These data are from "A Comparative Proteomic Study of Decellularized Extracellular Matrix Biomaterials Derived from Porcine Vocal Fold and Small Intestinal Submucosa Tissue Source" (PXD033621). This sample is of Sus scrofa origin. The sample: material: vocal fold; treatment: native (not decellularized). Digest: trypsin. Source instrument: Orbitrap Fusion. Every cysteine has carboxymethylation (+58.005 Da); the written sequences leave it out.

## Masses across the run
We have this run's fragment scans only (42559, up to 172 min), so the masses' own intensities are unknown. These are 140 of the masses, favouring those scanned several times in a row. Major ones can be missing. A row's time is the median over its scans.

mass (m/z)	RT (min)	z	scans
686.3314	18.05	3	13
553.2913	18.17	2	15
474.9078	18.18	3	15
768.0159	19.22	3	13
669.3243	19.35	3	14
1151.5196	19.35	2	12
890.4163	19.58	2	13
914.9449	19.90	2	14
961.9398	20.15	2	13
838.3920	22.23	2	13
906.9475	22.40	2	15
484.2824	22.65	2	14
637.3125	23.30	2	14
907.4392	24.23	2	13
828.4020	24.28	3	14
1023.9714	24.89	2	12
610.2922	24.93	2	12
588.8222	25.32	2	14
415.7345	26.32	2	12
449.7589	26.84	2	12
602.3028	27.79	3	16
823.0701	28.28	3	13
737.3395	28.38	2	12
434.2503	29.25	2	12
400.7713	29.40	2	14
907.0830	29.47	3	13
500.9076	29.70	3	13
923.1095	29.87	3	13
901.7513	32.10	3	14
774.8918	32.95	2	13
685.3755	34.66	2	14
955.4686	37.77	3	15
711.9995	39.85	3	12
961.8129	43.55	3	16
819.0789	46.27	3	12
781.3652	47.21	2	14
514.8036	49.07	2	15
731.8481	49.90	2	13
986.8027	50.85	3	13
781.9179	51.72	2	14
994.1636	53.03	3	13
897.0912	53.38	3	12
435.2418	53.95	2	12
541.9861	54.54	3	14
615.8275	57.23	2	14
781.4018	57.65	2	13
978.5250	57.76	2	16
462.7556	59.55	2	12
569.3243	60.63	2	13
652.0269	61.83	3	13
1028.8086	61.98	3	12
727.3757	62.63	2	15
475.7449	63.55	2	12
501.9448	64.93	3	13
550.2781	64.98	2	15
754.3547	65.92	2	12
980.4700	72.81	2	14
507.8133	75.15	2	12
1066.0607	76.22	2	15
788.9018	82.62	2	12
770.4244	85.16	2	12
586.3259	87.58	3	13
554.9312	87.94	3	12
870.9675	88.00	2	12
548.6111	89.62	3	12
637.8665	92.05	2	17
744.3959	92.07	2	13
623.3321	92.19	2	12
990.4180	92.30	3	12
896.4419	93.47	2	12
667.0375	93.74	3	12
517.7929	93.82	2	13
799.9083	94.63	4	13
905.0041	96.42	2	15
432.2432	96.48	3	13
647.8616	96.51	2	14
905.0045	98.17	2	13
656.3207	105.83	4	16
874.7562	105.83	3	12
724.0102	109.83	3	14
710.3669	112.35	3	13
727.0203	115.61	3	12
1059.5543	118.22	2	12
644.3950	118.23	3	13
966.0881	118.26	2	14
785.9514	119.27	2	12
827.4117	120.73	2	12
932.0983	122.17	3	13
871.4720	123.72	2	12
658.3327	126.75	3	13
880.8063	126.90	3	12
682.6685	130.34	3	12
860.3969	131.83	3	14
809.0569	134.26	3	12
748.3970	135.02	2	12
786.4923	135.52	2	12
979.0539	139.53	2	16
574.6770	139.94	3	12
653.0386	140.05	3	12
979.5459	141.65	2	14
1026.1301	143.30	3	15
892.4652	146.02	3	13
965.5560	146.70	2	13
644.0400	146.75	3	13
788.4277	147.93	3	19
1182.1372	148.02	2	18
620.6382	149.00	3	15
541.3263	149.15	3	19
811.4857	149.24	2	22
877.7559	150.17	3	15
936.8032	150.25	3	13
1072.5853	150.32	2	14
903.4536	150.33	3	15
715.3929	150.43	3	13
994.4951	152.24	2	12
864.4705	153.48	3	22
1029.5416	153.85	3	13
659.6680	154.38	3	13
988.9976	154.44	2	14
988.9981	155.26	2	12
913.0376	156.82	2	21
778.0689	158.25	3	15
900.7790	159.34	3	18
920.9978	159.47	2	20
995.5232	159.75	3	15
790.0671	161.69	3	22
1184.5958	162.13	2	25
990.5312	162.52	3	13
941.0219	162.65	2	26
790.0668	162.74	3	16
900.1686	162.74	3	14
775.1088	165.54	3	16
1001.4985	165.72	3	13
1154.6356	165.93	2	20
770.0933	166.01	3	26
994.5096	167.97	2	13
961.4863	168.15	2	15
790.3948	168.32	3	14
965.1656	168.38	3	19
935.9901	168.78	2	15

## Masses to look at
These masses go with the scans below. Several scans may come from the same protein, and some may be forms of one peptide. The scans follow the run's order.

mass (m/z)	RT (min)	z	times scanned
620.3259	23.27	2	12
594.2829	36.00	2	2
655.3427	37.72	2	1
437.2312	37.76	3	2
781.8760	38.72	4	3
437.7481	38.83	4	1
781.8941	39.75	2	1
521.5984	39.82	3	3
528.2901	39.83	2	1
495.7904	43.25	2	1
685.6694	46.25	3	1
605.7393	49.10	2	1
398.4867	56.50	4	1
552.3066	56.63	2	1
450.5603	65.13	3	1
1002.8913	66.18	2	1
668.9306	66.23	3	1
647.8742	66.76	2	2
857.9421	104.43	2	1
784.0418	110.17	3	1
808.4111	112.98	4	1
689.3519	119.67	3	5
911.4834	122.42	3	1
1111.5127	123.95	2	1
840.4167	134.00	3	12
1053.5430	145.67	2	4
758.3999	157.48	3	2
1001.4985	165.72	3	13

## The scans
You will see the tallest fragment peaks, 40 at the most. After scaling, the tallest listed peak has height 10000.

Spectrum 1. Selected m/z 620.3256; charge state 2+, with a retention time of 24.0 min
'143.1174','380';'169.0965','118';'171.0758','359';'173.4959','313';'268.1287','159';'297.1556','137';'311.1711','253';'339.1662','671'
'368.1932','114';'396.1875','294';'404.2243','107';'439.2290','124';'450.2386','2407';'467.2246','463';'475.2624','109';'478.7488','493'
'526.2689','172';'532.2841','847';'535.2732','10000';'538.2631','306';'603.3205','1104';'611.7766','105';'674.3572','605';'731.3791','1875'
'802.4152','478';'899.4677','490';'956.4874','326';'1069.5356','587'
Peak assignments: nothing assigned
Potential peptides: unassigned

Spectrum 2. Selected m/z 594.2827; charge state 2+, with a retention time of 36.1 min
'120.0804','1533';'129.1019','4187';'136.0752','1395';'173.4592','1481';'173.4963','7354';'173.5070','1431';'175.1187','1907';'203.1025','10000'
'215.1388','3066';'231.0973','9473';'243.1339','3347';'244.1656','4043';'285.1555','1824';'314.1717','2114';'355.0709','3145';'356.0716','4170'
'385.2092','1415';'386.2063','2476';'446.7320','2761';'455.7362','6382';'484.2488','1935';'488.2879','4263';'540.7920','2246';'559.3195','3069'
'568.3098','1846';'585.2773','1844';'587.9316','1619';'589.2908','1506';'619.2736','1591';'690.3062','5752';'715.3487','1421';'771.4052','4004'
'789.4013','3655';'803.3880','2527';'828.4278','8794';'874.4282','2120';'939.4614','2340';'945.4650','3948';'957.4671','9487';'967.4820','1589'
Peak assignments:
| m/z | ion |
|---|---|
| 120.0804 | Imm-F |
| 129.1019 | y1-H2O+ |
| 203.1025 | a2+ |
| 231.0973 | b2+ |
| 244.1656 | y2+ |
| 386.2063 | y7++ |
| 488.2879 | y4+ |
| 559.3195 | y5+ |
| 585.2773 | precursor-H2O++ |
| 771.4052 | y7+ |
| 828.4278 | y8+ |
| 939.4614 | y9-H2O+ |
| 957.4671 | y9+ |
Potential peptides:
#1 TEEGPDAPFPK - very strong

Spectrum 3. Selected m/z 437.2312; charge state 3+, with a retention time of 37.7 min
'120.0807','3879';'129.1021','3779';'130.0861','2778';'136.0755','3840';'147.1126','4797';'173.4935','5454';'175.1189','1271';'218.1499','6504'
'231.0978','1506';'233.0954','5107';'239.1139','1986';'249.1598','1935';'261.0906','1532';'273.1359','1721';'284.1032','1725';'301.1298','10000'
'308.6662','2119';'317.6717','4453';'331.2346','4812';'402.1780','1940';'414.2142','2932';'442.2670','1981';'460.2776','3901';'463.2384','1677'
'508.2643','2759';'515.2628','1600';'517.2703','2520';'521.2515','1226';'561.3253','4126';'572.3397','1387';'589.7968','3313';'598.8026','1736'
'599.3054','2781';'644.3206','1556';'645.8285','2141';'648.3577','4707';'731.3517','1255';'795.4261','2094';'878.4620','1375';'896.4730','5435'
Peak assignments:
| m/z | ion |
|---|---|
| 120.0807 | Imm-F |
| 129.1021 | y1-H2O+ |
| 130.0861 | y1-NH3+ |
| 136.0755 | Imm-Y |
| 147.1126 | y1+ |
| 218.1499 | y2+ |
| 231.0978 | int. TE |
| 239.1139 | int. HT |
| 249.1598 | a2+ |
| 273.1359 | int. YH-CO |
| 301.1298 | int. YH |
| 331.2346 | y3+ |
| 402.1780 | int. YHT |
| 414.2142 | b3+ |
| 442.2670 | y4-H2O+ |
| 460.2776 | y4+ |
| 508.2643 | y9-H2O++ |
| 515.2628 | b4+ |
| 517.2703 | y9++ |
| 561.3253 | y5+ |
| 589.7968 | y10-H2O++ |
| 598.8026 | y10++ |
| 644.3206 | b5-H2O+ |
| 648.3577 | y6+ |
| 731.3517 | b6-H2O+ |
| 795.4261 | y7+ |
| 878.4620 | y8-H2O+ |
| 896.4730 | y8+ |
Potential peptides:
#1 LYHTFSTEIAK - very strong

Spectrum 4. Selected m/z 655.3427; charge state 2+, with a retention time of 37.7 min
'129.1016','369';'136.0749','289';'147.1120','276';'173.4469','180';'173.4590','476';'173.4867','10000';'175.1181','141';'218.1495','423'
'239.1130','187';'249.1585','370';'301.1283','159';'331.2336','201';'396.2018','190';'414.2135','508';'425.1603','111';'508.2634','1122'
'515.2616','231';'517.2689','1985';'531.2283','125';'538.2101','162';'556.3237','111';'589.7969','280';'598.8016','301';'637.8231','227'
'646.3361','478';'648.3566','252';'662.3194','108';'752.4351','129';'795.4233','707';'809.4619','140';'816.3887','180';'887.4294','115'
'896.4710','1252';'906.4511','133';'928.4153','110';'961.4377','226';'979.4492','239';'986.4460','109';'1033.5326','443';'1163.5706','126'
The same neutral mass as scan 3, at another charge and at about the same time. Shared peaks include scan 3's y1+, y2+, y3+, y6+, y7+, y8+, y9++ and y10++.
Peak assignments:
| m/z | ion |
|---|---|
| 129.1016 | y1-H2O+ |
| 136.0749 | Imm-Y |
| 147.1120 | y1+ |
| 218.1495 | y2+ |
| 239.1130 | int. HT |
| 249.1585 | a2+ |
| 301.1283 | int. YH |
| 331.2336 | y3+ |
| 396.2018 | b3-H2O+ |
| 414.2135 | b3+ |
| 508.2634 | y9-H2O++ |
| 515.2616 | b4+ |
| 517.2689 | y9++ |
| 589.7969 | y10-H2O++ |
| 598.8016 | y10++ |
| 646.3361 | precursor-H2O++ |
| 648.3566 | y6+ |
| 795.4233 | y7+ |
| 896.4710 | y8+ |
| 961.4377 | b8-H2O+ |
| 979.4492 | b8+ |
| 1033.5326 | y9+ |
| 1163.5706 | b10+ |
Potential peptides:
#1 LYHTFSTEIAK - very strong

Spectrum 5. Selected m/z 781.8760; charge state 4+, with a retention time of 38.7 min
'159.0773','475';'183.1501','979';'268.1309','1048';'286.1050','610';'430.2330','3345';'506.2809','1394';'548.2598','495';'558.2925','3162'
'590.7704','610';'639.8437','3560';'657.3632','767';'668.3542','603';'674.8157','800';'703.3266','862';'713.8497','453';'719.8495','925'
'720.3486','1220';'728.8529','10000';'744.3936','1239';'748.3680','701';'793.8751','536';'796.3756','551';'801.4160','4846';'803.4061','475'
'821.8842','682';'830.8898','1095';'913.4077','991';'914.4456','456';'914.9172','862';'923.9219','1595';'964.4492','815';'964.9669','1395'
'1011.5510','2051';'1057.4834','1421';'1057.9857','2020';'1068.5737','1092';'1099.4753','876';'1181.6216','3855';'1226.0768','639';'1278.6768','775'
Peak assignments: nothing assigned
Potential peptides: no confident match

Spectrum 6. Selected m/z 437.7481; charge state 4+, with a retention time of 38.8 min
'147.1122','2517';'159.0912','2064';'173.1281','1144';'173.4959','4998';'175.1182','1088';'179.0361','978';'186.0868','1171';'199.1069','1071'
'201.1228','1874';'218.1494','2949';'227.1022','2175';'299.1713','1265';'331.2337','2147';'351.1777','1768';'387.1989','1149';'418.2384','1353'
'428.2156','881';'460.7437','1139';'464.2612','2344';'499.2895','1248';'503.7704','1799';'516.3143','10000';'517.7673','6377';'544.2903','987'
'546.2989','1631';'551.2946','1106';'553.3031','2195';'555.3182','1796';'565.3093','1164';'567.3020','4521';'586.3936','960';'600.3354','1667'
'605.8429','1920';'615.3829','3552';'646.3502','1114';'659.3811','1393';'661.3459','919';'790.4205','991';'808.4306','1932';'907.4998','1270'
Peak assignments:
| m/z | ion |
|---|---|
| 147.1122 | y1+ |
| 186.0868 | int. GQ |
| 199.1069 | int. PE-CO |
| 201.1228 | y2-NH3+ |
| 218.1494 | y2+ |
| 227.1022 | int. PE |
| 299.1713 | int. GQL |
| 331.2337 | y3+ |
| 351.1777 | b4+ |
| 464.2612 | b5+ |
| 499.2895 | y5-NH3+ |
| 516.3143 | y5+ |
| 517.7673 | b10++ |
| 565.3093 | b6+ |
| 567.3020 | b11++ |
| 615.3829 | y6+ |
| 790.4205 | b8-H2O+ |
| 808.4306 | b8+ |
Potential peptides:
#1 GGVHLTKDPEVVGQLAK - very strong

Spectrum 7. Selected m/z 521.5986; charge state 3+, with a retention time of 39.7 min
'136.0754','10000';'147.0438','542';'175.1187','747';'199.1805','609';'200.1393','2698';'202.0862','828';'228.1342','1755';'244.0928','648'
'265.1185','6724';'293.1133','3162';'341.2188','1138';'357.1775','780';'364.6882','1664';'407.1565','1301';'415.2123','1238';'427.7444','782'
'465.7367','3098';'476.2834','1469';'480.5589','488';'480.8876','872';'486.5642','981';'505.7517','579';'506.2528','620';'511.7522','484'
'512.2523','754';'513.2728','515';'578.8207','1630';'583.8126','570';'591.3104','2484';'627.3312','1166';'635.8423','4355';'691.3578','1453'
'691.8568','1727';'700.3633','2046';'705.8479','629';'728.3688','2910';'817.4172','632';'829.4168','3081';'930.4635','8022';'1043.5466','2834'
Peak assignments:
| m/z | ion |
|---|---|
| 136.0754 | Imm-Y |
| 175.1187 | y1+ |
| 200.1393 | int. NL-CO |
| 228.1342 | int. NL |
| 244.0928 | int. EN |
| 265.1185 | a2+ |
| 293.1133 | b2+ |
| 341.2188 | int. NLI |
| 357.1775 | int. ENL |
| 364.6882 | y6++ |
| 407.1565 | b3+ |
| 415.2123 | y7++ |
| 465.7367 | y8++ |
| 476.2834 | y4+ |
| 513.2728 | y9-H2O++ |
| 578.8207 | y10++ |
| 591.3104 | y5+ |
| 627.3312 | y11-NH3++ |
| 635.8423 | y11++ |
| 691.3578 | y12-H2O++ |
| 691.8568 | y12-NH3++ |
| 700.3633 | y12++ |
| 728.3688 | y6+ |
| 817.4172 | b7-H2O+ |
| 829.4168 | y7+ |
| 930.4635 | y8+ |
| 1043.5466 | y9+ |
Potential peptides:
#1 YENLITTHDSTIR - very strong

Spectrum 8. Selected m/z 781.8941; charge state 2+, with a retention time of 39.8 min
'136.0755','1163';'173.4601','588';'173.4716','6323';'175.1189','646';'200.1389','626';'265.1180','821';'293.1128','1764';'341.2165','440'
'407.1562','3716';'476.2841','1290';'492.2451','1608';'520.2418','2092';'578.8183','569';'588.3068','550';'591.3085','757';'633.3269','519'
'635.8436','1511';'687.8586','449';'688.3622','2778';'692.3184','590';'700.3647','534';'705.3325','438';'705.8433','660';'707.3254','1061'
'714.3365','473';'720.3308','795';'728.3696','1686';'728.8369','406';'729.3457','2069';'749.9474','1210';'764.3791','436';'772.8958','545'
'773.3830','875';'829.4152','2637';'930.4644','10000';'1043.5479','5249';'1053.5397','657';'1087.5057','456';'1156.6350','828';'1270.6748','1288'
The same neutral mass as scan 7, at another charge and at about the same time. Shared peaks include that scan's y5+, y6+, y7+, y8+, y9+, y10++, y11++ and y12++.
Peak assignments:
| m/z | ion |
|---|---|
| 136.0755 | Imm-Y |
| 175.1189 | y1+ |
| 265.1180 | a2+ |
| 293.1128 | b2+ |
| 341.2165 | int. NLI |
| 407.1562 | b3+ |
| 476.2841 | y4+ |
| 492.2451 | a4+ |
| 520.2418 | b4+ |
| 578.8183 | y10++ |
| 591.3085 | y5+ |
| 633.3269 | b5+ |
| 635.8436 | y11++ |
| 700.3647 | y12++ |
| 728.3696 | y6+ |
| 772.8958 | precursor-H2O++ |
| 773.3830 | precursor-NH3++ |
| 829.4152 | y7+ |
| 930.4644 | y8+ |
| 1043.5479 | y9+ |
| 1087.5057 | b9+ |
| 1156.6350 | y10+ |
| 1270.6748 | y11+ |
Potential peptides:
#1 YENLITTHDSTIR - very strong

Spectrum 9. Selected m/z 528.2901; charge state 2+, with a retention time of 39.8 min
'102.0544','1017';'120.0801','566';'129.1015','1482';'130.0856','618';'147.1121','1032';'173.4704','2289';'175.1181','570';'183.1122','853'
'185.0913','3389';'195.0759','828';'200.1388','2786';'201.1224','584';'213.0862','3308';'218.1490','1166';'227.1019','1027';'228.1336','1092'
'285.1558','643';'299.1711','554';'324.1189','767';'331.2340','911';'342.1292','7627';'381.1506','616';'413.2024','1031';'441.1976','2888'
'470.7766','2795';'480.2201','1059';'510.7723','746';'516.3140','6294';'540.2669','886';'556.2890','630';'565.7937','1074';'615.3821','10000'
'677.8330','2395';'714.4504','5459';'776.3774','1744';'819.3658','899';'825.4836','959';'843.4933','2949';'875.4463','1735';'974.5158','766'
Against scan 6, this peptide measures about 692.40 Da lighter. The peaks in common include that scan's y1+, y2+, y3+, y5+ and y6+.
Peak assignments:
| m/z | ion |
|---|---|
| 102.0544 | Imm-E |
| 129.1015 | y1-H2O+ |
| 130.0856 | y1-NH3+ |
| 147.1121 | y1+ |
| 185.0913 | a2+ |
| 195.0759 | b2-H2O+ |
| 200.1388 | y2-H2O+ |
| 201.1224 | y2-NH3+ |
| 213.0862 | b2+ |
| 218.1490 | y2+ |
| 227.1019 | int. PE |
| 285.1558 | int. VGQ |
| 299.1711 | int. GQL |
| 324.1189 | b3-H2O+ |
| 331.2340 | y3+ |
| 342.1292 | b3+ |
| 413.2024 | a4+ |
| 441.1976 | b4+ |
| 470.7766 | y9++ |
| 516.3140 | y5+ |
| 540.2669 | b5+ |
| 615.3821 | y6+ |
| 714.4504 | y7+ |
| 825.4836 | y8-H2O+ |
| 843.4933 | y8+ |
Potential peptides:
#1 DPEVVGQLAK - very strong

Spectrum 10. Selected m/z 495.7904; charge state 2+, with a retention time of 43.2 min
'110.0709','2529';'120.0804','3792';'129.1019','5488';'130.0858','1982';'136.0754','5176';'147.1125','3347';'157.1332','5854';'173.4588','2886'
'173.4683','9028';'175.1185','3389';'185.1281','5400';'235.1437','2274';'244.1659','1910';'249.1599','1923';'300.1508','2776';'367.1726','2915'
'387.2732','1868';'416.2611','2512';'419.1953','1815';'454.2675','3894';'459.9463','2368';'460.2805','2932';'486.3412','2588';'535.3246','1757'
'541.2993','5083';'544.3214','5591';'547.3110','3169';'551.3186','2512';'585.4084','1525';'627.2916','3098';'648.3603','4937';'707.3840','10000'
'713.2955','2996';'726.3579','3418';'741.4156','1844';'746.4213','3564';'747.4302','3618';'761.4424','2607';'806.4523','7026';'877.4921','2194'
Peak assignments:
| m/z | ion |
|---|---|
| 136.0754 | Imm-Y |
| 157.1332 | a2+ |
| 175.1185 | y1+ |
| 185.1281 | b2+ |
| 416.2611 | y4+ |
| 544.3214 | y5+ |
| 707.3840 | y6+ |
| 806.4523 | y7+ |
| 877.4921 | y8+ |
Potential peptides:
#1 LAVYQAGLR - very strong
Probably mixed in: TQHPYVLTADTLK, charge 3, m/z 496.27; its peaks: y1+ 147.1125, b3+ 367.1726, y5+ 547.3110, b5+ 627.2916, y6+ 648.3603, b6+ 726.3579, y7+ 761.4424

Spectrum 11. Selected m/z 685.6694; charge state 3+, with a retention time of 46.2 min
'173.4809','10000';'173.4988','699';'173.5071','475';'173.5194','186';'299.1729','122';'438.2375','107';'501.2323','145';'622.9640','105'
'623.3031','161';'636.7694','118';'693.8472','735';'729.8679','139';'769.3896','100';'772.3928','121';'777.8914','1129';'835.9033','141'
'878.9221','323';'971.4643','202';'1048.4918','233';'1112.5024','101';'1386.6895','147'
Peak assignments:
| m/z | ion |
|---|---|
| 299.1729 | b3+ |
| 438.2375 | y3+ |
| 501.2323 | b5+ |
| 693.8472 | y11++ |
| 777.8914 | y13++ |
| 878.9221 | y15++ |
| 971.4643 | y17++ |
| 1048.4918 | y8+ |
| 1386.6895 | y11+ |
Potential peptides:
#1 LGQSDPAPLQHQMDVYQK - strong

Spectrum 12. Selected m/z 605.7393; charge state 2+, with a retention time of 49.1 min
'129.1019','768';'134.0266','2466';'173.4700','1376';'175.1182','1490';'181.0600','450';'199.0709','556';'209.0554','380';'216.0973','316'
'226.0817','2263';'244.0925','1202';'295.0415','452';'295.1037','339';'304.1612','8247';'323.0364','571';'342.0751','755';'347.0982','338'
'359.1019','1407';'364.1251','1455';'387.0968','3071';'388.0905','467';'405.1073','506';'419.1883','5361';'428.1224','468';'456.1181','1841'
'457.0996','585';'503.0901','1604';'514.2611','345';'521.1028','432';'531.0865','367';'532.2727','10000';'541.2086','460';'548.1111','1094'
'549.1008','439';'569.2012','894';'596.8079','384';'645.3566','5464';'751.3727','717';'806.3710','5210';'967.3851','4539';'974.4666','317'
Peak assignments:
| m/z | ion |
|---|---|
| 175.1182 | y1+ |
| 216.0973 | a2+ |
| 226.0817 | b2-H2O+ |
| 244.0925 | b2+ |
| 295.0415 | int. CC-CO |
| 304.1612 | y2+ |
| 323.0364 | int. CC |
| 387.0968 | b3-H2O+ |
| 405.1073 | b3+ |
| 419.1883 | y3+ |
| 514.2611 | y4-H2O+ |
| 532.2727 | y4+ |
| 548.1111 | b4-H2O+ |
| 549.1008 | b4-NH3+ |
| 645.3566 | y5+ |
| 806.3710 | y6+ |
| 967.3851 | y7+ |
Potential peptides:
#1 ENCCILDER - very strong

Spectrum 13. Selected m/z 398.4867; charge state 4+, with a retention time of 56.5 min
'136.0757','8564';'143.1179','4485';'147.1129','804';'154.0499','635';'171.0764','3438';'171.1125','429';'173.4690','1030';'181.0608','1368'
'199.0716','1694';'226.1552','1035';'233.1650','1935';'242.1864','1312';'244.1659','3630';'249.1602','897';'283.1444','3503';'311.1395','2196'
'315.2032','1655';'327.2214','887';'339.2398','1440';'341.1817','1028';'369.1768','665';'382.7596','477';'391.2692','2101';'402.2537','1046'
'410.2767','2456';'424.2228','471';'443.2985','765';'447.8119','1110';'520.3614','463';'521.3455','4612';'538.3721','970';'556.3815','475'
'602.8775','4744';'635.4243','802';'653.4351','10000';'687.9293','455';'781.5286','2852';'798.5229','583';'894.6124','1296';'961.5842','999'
Peak assignments:
| m/z | ion |
|---|---|
| 136.0757 | Imm-Y |
| 143.1179 | int. GL-CO |
| 147.1129 | y1+ |
| 171.1125 | int. GL |
| 199.0716 | b2-H2O+ |
| 226.1552 | y2-H2O+ |
| 242.1864 | int. IK |
| 244.1659 | y2+ |
| 283.1444 | int. YF-CO |
| 311.1395 | int. YF |
| 315.2032 | y3+ |
| 327.2214 | y6++ |
| 339.2398 | int. IKP |
| 369.1768 | b4-H2O+ |
| 382.7596 | y7-NH3++ |
| 391.2692 | y7++ |
| 402.2537 | y10+++ |
| 410.2767 | int. PLKA |
| 424.2228 | int. LYF |
| 443.2985 | y4+ |
| 447.8119 | y8++ |
| 521.3455 | y9++ |
| 556.3815 | y5+ |
| 602.8775 | y10++ |
| 653.4351 | y6+ |
| 687.9293 | y12++ |
| 781.5286 | y7+ |
| 894.6124 | y8+ |
Potential peptides:
#1 ESGLYFIKPLKAPK - very strong

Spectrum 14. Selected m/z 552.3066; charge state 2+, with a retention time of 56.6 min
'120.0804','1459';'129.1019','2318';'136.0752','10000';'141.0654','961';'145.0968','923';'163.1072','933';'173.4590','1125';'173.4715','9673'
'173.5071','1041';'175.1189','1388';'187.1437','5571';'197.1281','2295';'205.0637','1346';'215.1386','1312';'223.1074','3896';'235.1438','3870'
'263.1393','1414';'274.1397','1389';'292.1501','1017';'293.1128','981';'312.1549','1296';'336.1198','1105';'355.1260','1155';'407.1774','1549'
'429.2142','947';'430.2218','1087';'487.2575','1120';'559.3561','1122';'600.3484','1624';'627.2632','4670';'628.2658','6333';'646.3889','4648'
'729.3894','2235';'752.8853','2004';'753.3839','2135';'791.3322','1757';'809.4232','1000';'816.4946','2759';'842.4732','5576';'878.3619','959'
Peak assignments:
| m/z | ion |
|---|---|
| 141.0654 | b2-H2O+ |
| 175.1189 | y1+ |
| 559.3561 | y5+ |
| 646.3889 | y6+ |
| 816.4946 | y8+ |
Potential peptides:
#1 GTEGLSSALLR - strong

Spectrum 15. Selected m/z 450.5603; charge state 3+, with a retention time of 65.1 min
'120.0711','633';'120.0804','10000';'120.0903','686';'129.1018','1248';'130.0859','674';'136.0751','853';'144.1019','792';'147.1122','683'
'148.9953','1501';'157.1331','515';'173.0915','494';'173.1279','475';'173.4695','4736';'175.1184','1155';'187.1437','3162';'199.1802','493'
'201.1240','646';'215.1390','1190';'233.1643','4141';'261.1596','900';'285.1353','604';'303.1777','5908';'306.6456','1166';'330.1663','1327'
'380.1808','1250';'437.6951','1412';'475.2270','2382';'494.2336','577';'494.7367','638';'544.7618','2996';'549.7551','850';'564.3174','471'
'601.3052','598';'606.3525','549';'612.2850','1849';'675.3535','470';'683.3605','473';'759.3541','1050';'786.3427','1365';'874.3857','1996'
Peak assignments:
| m/z | ion |
|---|---|
| 120.0804 | Imm-F |
| 175.1184 | y1+ |
| 187.1437 | int. LT-CO |
| 215.1390 | int. LT |
| 233.1643 | a2+ |
| 261.1596 | b2+ |
| 285.1353 | int. FH |
| 303.1777 | y2+ |
| 306.6456 | y5++ |
| 330.1663 | int. TLD |
| 380.1808 | y6++ |
| 437.6951 | y7++ |
| 475.2270 | y4+ |
| 494.2336 | y8++ |
| 494.7367 | y8++ M+1 |
| 544.7618 | y9++ |
| 601.3052 | y10++ |
| 612.2850 | y5+ |
| 759.3541 | y6+ |
| 874.3857 | y7+ |
Potential peptides:
#1 FLTLDFHGDQR isolated at M+1 - very strong

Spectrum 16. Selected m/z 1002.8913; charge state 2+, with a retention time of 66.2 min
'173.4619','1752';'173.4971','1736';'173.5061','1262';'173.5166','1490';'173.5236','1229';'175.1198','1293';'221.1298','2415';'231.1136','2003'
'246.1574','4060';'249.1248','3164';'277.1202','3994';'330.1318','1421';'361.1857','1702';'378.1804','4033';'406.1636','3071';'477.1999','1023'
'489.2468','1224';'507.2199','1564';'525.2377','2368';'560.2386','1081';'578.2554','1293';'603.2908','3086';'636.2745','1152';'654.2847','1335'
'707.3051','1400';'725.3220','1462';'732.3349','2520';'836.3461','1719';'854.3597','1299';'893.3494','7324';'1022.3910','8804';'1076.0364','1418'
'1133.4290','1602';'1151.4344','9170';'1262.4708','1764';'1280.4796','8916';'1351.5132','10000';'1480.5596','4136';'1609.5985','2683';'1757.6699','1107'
Peak assignments:
| m/z | ion |
|---|---|
| 175.1198 | y1+ |
| 221.1298 | a2+ |
| 231.1136 | b2-H2O+ |
| 246.1574 | y2+ |
| 249.1248 | b2+ |
| 277.1202 | int. FE |
| 330.1318 | int. EEA |
| 361.1857 | y3+ |
| 378.1804 | b3-H2O+ |
| 406.1636 | int. FEE |
| 477.1999 | int. FEEA |
| 489.2468 | y4+ |
| 525.2377 | b4+ |
| 603.2908 | y5+ |
| 636.2745 | b5-H2O+ |
| 654.2847 | b5+ |
| 707.3051 | b6-H2O+ |
| 725.3220 | b6+ |
| 732.3349 | y6+ |
| 836.3461 | b7-H2O+ |
| 854.3597 | b7+ |
| 893.3494 | y7+ |
| 1022.3910 | y8+ |
| 1133.4290 | y9-H2O+ |
| 1151.4344 | y9+ |
| 1262.4708 | y10-H2O+ |
| 1280.4796 | y10+ |
| 1351.5132 | y11+ |
| 1480.5596 | y12+ |
| 1609.5985 | y13+ |
Potential peptides:
#1 FTFEEAEEECENQDAR - very strong

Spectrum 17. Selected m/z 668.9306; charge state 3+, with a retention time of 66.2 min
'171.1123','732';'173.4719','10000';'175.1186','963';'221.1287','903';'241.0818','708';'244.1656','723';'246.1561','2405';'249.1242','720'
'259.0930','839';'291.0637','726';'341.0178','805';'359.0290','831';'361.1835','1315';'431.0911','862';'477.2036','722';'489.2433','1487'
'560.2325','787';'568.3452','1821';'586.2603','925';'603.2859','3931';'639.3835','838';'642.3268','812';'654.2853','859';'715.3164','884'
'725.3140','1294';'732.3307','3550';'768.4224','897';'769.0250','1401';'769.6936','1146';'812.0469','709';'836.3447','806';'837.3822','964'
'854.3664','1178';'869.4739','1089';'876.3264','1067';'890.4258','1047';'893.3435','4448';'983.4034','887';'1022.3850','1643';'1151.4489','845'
Same neutral mass as scan 16, in a different charge state and at about the same time. Recurring here: that scan's y1+, y2+, y3+, y4+, y5+, y6+, y7+ and y8+.
Peak assignments:
| m/z | ion |
|---|---|
| 175.1186 | y1+ |
| 221.1287 | a2+ |
| 241.0818 | int. EE-H2O |
| 246.1561 | y2+ |
| 249.1242 | b2+ |
| 259.0930 | int. EE |
| 291.0637 | int. EC |
| 361.1835 | y3+ |
| 489.2433 | y4+ |
| 586.2603 | y5-NH3+ |
| 603.2859 | y5+ |
| 654.2853 | b5+ |
| 725.3140 | b6+ |
| 732.3307 | y6+ |
| 836.3447 | b7-H2O+ |
| 854.3664 | b7+ |
| 876.3264 | y7-NH3+ |
| 893.3435 | y7+ |
| 983.4034 | b8+ |
| 1022.3850 | y8+ |
Potential peptides:
#1 FTFEEAEEECENQDAR - very strong

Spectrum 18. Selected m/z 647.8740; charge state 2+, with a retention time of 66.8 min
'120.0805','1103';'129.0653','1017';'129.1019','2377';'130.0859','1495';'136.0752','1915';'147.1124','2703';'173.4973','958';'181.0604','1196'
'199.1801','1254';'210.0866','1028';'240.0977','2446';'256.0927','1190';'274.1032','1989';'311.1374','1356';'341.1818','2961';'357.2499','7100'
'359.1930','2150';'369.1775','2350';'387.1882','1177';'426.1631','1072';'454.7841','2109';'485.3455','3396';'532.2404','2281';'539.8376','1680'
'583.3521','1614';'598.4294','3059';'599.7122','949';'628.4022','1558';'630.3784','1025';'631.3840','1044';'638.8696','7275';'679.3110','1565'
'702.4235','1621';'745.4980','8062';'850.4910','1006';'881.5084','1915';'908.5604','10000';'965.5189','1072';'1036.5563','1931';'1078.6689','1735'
Against scan 13, the neutral mass is about 296.18 Da lighter. The peaks in common include that scan's y1+. Shifted by that mass, divided by the ion's charge: scan 13's y6+ to 357.2499 (y3+ here), y7+ to 485.3455 (y4+ here), y8+ to 598.4294 (y5+ here), y10++ to 454.7841 (y7++ here), y12++ to 539.8376 (y9++ here).
Peak assignments:
| m/z | ion |
|---|---|
| 120.0805 | Imm-F |
| 129.1019 | y1-H2O+ |
| 130.0859 | y1-NH3+ |
| 136.0752 | Imm-Y |
| 147.1124 | y1+ |
| 256.0927 | b3-H2O+ |
| 274.1032 | b3+ |
| 311.1374 | int. YF |
| 357.2499 | y3+ |
| 359.1930 | a4+ |
| 369.1775 | b4-H2O+ |
| 387.1882 | b4+ |
| 454.7841 | y7++ |
| 485.3455 | y4+ |
| 532.2404 | b5-H2O+ |
| 539.8376 | y9++ |
| 583.3521 | y10++ |
| 598.4294 | y5+ |
| 638.8696 | precursor-H2O++ |
| 679.3110 | b6-H2O+ |
| 745.4980 | y6+ |
| 908.5604 | y7+ |
| 1078.6689 | y9+ |
Potential peptides:
#1 ESGLYFIKPLK - very strong

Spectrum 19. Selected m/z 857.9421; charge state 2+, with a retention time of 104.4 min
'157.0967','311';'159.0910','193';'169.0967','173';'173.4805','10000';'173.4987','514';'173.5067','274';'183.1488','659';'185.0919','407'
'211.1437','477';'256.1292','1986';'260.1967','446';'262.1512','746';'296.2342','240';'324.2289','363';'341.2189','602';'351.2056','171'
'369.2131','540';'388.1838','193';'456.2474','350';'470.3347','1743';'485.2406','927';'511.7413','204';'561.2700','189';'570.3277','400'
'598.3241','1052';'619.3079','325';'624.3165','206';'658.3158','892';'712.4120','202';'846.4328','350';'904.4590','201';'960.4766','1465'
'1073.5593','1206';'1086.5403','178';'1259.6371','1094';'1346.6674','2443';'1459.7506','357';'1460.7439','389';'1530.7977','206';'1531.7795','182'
Peak assignments:
| m/z | ion |
|---|---|
| 157.0967 | a2+ |
| 159.0910 | Imm-W |
| 185.0919 | b2+ |
| 256.1292 | b3+ |
| 262.1512 | y2+ |
| 341.2189 | a4+ |
| 351.2056 | b4-H2O+ |
| 369.2131 | b4+ |
| 456.2474 | b5+ |
| 619.3079 | y5+ |
| 624.3165 | b6-H2O+ |
| 846.4328 | y7+ |
| 960.4766 | y8+ |
| 1073.5593 | y9+ |
| 1259.6371 | y10+ |
| 1346.6674 | y11+ |
| 1459.7506 | y12+ |
| 1460.7439 | y12+ M+1 |
| 1530.7977 | y13+ |
Potential peptides:
#1 SPAISWINNLELDSR - very strong

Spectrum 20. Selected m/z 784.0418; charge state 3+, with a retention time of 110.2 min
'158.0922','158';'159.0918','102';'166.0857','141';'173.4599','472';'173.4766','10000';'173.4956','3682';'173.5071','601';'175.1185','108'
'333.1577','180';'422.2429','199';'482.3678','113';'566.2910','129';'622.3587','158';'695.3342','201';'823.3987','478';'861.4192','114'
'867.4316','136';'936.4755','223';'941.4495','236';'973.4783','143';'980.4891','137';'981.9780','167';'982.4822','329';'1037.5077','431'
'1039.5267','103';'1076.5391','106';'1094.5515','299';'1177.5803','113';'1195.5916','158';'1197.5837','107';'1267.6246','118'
Peak assignments:
| m/z | ion |
|---|---|
| 159.0918 | Imm-W |
| 422.2429 | y3+ |
| 622.3587 | y5+ |
| 941.4495 | b7+ |
| 980.4891 | y8+ |
| 1037.5077 | y9+ |
Potential peptides:
#1 KFLVYCEIDGSGN(deam)GWTVFQK - moderate

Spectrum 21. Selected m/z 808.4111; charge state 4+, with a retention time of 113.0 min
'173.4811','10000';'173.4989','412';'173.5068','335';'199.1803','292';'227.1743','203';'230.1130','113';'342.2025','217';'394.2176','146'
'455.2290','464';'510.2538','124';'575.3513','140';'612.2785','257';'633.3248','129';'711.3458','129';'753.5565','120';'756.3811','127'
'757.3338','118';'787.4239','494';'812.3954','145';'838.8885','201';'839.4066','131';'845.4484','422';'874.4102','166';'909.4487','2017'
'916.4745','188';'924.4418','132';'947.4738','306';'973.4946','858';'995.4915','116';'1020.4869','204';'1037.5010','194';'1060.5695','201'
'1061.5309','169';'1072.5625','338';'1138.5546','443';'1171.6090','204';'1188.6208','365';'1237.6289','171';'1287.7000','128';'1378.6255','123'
Peak assignments:
| m/z | ion |
|---|---|
| 199.1803 | a2+ |
| 227.1743 | b2+ |
| 394.2176 | y7++ |
| 575.3513 | y5+ |
| 787.4239 | y7+ |
| 838.8885 | b15++ |
| 874.4102 | b16++ |
| 916.4745 | y8+ |
| 973.4946 | y9+ |
| 1072.5625 | y10+ |
| 1171.6090 | y11+ |
Potential peptides:
#1 ILTVEDHYYEGGLGEAVAAAVVGEPDVTVTR - strong
Probably mixed in: LLDFGSLSNLQVTQPTVGM(ox)NFK, charge 3, m/z 809.09; its peaks: b3+ 342.2025, y5+ 612.2785, b6+ 633.3248, y6+ 711.3458, y7+ 812.3954, y8+ 909.4487, b9+ 947.4738, y9+ 1037.5010, b10+ 1060.5695, y10+ 1138.5546, b11+ 1188.6208, y11+ 1237.6289

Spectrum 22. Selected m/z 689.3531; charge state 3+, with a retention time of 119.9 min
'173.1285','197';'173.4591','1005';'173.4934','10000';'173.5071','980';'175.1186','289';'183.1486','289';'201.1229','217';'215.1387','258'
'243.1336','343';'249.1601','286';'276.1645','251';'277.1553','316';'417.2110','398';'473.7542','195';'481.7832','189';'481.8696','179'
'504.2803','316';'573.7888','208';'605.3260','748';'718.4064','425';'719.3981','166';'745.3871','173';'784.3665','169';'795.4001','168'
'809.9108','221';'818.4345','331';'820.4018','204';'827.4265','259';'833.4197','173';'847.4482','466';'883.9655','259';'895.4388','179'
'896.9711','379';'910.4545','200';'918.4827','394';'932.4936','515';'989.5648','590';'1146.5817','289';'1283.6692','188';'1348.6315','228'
Peak assignments:
| m/z | ion |
|---|---|
| 175.1186 | y1+ |
| 504.2803 | y4+ |
| 605.3260 | y5+ |
| 718.4064 | y6+ |
| 827.4265 | y14++ |
| 847.4482 | y7+ |
| 883.9655 | y15++ |
| 918.4827 | y8+ |
| 932.4936 | y16++ |
| 1146.5817 | y10+ |
| 1283.6692 | y11+ |
| 1348.6315 | b12+ |
Potential peptides:
#1 SDPIQELHDLAEITTLDR - very strong

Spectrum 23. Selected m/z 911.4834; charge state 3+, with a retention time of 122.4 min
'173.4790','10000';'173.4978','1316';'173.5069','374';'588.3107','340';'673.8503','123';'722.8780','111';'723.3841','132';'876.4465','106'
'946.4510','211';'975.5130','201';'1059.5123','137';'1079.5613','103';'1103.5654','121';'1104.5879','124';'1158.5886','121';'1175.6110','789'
Peak assignments:
| m/z | ion |
|---|---|
| 588.3107 | y10++ |
| 722.8780 | b12++ |
| 723.3841 | b12++ M+1 |
| 876.4465 | b7+ |
| 975.5130 | b8+ |
| 1103.5654 | b9+ |
| 1158.5886 | y10-NH3+ |
| 1175.6110 | y10+ |
Potential peptides:
#1 KDQVEYLVQQNVIPPFCNLLSVK - weak

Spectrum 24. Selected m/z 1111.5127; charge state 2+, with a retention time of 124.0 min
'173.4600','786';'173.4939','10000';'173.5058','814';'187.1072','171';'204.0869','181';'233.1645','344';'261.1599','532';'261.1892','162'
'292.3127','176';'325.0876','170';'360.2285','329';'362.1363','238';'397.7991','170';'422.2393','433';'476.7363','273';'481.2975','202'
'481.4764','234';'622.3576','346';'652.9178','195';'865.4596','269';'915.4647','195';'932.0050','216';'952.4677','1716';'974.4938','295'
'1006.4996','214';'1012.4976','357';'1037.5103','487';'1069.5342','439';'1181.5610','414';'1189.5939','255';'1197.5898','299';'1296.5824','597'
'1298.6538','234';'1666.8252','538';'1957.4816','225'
Peak assignments:
| m/z | ion |
|---|---|
| 233.1645 | a2+ |
| 261.1599 | b2+ |
| 360.2285 | b3+ |
| 422.2393 | y3+ |
| 622.3576 | y5+ |
| 865.4596 | y7+ |
| 1037.5103 | y9+ |
| 1181.5610 | y11+ |
| 1296.5824 | y12+ |
Potential peptides:
#1 FLVYCEIDGSGN(deam)GWTVFQK - strong

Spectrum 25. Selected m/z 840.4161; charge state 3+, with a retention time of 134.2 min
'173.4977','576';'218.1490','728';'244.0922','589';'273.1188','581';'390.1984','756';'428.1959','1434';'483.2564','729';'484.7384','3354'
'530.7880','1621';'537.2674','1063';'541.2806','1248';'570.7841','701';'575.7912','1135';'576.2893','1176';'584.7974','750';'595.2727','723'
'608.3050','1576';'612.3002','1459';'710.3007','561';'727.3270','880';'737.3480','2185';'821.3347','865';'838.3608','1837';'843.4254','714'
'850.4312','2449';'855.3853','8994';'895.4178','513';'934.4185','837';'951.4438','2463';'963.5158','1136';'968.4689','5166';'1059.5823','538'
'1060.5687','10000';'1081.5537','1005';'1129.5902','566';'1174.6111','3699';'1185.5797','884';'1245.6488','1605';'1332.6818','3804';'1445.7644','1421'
Peak assignments: nothing assigned
Potential peptides: no peptide assigned

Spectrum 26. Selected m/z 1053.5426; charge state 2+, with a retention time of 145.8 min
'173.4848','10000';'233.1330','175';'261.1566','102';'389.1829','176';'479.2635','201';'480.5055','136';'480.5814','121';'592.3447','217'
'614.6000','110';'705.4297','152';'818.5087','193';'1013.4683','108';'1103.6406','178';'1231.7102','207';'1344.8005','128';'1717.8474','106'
Peak assignments:
| m/z | ion |
|---|---|
| 233.1330 | a2+ |
| 261.1566 | y2+ |
| 389.1829 | b3+ |
| 479.2635 | y4+ |
| 592.3447 | y5+ |
| 705.4297 | y6+ |
| 818.5087 | y7+ |
| 1103.6406 | y10+ |
| 1231.7102 | y11+ |
| 1344.8005 | y12+ |
Potential peptides:
#1 M(ox)LQEDELQDAVLLLFANK - strong

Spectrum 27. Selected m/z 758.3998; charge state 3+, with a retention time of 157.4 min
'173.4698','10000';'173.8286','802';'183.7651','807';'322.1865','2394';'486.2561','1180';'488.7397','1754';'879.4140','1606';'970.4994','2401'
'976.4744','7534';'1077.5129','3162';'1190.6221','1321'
Peak assignments:
| m/z | ion |
|---|---|
| 322.1865 | y2+ |
| 488.7397 | y8++ |
| 879.4140 | y7+ |
| 970.4994 | b9+ |
| 976.4744 | y8+ |
| 1077.5129 | y9+ |
| 1190.6221 | y10+ |
Potential peptides:
#1 VGCLQLINALITPAEELDFR - strong

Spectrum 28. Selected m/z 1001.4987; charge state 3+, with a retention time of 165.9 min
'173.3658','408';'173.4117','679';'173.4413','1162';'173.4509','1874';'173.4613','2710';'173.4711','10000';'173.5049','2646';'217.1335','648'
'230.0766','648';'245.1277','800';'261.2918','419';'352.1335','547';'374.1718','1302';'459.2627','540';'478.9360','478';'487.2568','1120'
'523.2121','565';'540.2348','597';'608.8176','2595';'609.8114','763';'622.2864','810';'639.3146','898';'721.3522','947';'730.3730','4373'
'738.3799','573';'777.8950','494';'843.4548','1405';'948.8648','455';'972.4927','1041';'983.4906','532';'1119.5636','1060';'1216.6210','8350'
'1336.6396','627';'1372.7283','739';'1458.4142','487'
Peak assignments:
| m/z | ion |
|---|---|
| 217.1335 | int. PF-CO |
| 230.0766 | b2+ |
| 245.1277 | int. PF |
| 352.1335 | int. MYG |
| 374.1718 | int. ELM |
| 487.2568 | int. PFEL |
| 523.2121 | b5-NH3+ |
| 540.2348 | b5+ |
| 608.8176 | y11++ |
| 622.2864 | b6-NH3+ |
| 639.3146 | b6+ |
| 721.3522 | b7-NH3+ |
| 730.3730 | y7+ |
| 738.3799 | b7+ |
| 843.4548 | y8+ |
| 972.4927 | y9+ |
| 1119.5636 | y10+ |
| 1216.6210 | y11+ |
| 1372.7283 | y13+ |
Potential peptides:
#1 DNNPVVVLENELMYGVPFELPAEAQSK - strong

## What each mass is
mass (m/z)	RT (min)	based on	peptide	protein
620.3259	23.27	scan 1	unlabelled	-
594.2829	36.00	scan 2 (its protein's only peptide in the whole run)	TEEGPDAPFPK	VWFA domain-containing protein (A0A4X1T3V1) (rests on one peptide)
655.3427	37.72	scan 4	LYHTFSTEIAK	Protein disulfide-isomerase (A0A8D0U721)
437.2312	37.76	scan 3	LYHTFSTEIAK	Protein disulfide-isomerase (A0A8D0U721)
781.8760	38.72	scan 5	unlabelled	-
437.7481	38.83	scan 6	GGVHLTKDPEVVGQLAK	SUCLG2
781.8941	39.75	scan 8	YENLITTHDSTIR	FGG
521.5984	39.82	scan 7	YENLITTHDSTIR	FGG
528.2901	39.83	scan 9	DPEVVGQLAK	SUCLG2
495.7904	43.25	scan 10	LAVYQAGLR	APOE
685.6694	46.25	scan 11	LGQSDPAPLQHQMDVYQK	TKT
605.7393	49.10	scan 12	ENCCILDER	FGG
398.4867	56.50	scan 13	ESGLYFIKPLKAPK	FGG
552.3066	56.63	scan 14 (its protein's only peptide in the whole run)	GTEGLSSALLR	Succinate-semialdehyde dehydrogenase (A0A8D1H8T6) (rests on one peptide)
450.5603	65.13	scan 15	FLTLDFHGDQR isolated at M+1	Liver carboxylesterase (Q29550)
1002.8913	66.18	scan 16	FTFEEAEEECENQDAR	VCAN
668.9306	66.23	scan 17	FTFEEAEEECENQDAR	VCAN
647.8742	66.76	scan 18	ESGLYFIKPLK	FGG
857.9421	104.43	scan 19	SPAISWINNLELDSR	UGGT1
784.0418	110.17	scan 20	KFLVYCEIDGSGN(deam)GWTVFQK (uncertain)	FGG, if the peptide is right
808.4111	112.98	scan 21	ILTVEDHYYEGGLGEAVAAAVVGEPDVTVTR	TKT
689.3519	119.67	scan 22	SDPIQELHDLAEITTLDR	ERP44
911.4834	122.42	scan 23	KDQVEYLVQQNVIPPFCNLLSVK (uncertain)	KPNA3, if the peptide is right
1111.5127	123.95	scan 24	FLVYCEIDGSGN(deam)GWTVFQK	FGG
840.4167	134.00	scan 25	unlabelled	-
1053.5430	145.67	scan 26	M(ox)LQEDELQDAVLLLFANK	a variant or close relative of ARF GTPase 3 (A0A8D1CVJ7)
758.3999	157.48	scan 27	VGCLQLINALITPAEELDFR	Protein diaphanous homolog 1 (A0A8D1F640)
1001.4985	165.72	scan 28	DNNPVVVLENELMYGVPFELPAEAQSK	PDHB

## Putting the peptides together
- Scans 6 and 9: 2 peptides of Succinate--CoA ligase [GDP-forming] subunit beta, mitochondrial (SUCLG2, P53590). These scans cover residues 103-119 of its 433 residues.
- Scans 7, 8, 12, 13, 18 and 24: 5 peptides of Fibrinogen gamma chain (FGG, A0A8D1JIK3). These scans cover residues 33-41, 123-135, 190-203 and 205-223 of its 454 residues. Scan 20 may belong here too.
- Scans 11 and 21: 2 peptides of Transketolase (TKT, A0A8D2BKD7). These scans cover residues 299-316 and 668-698 of its 735 residues.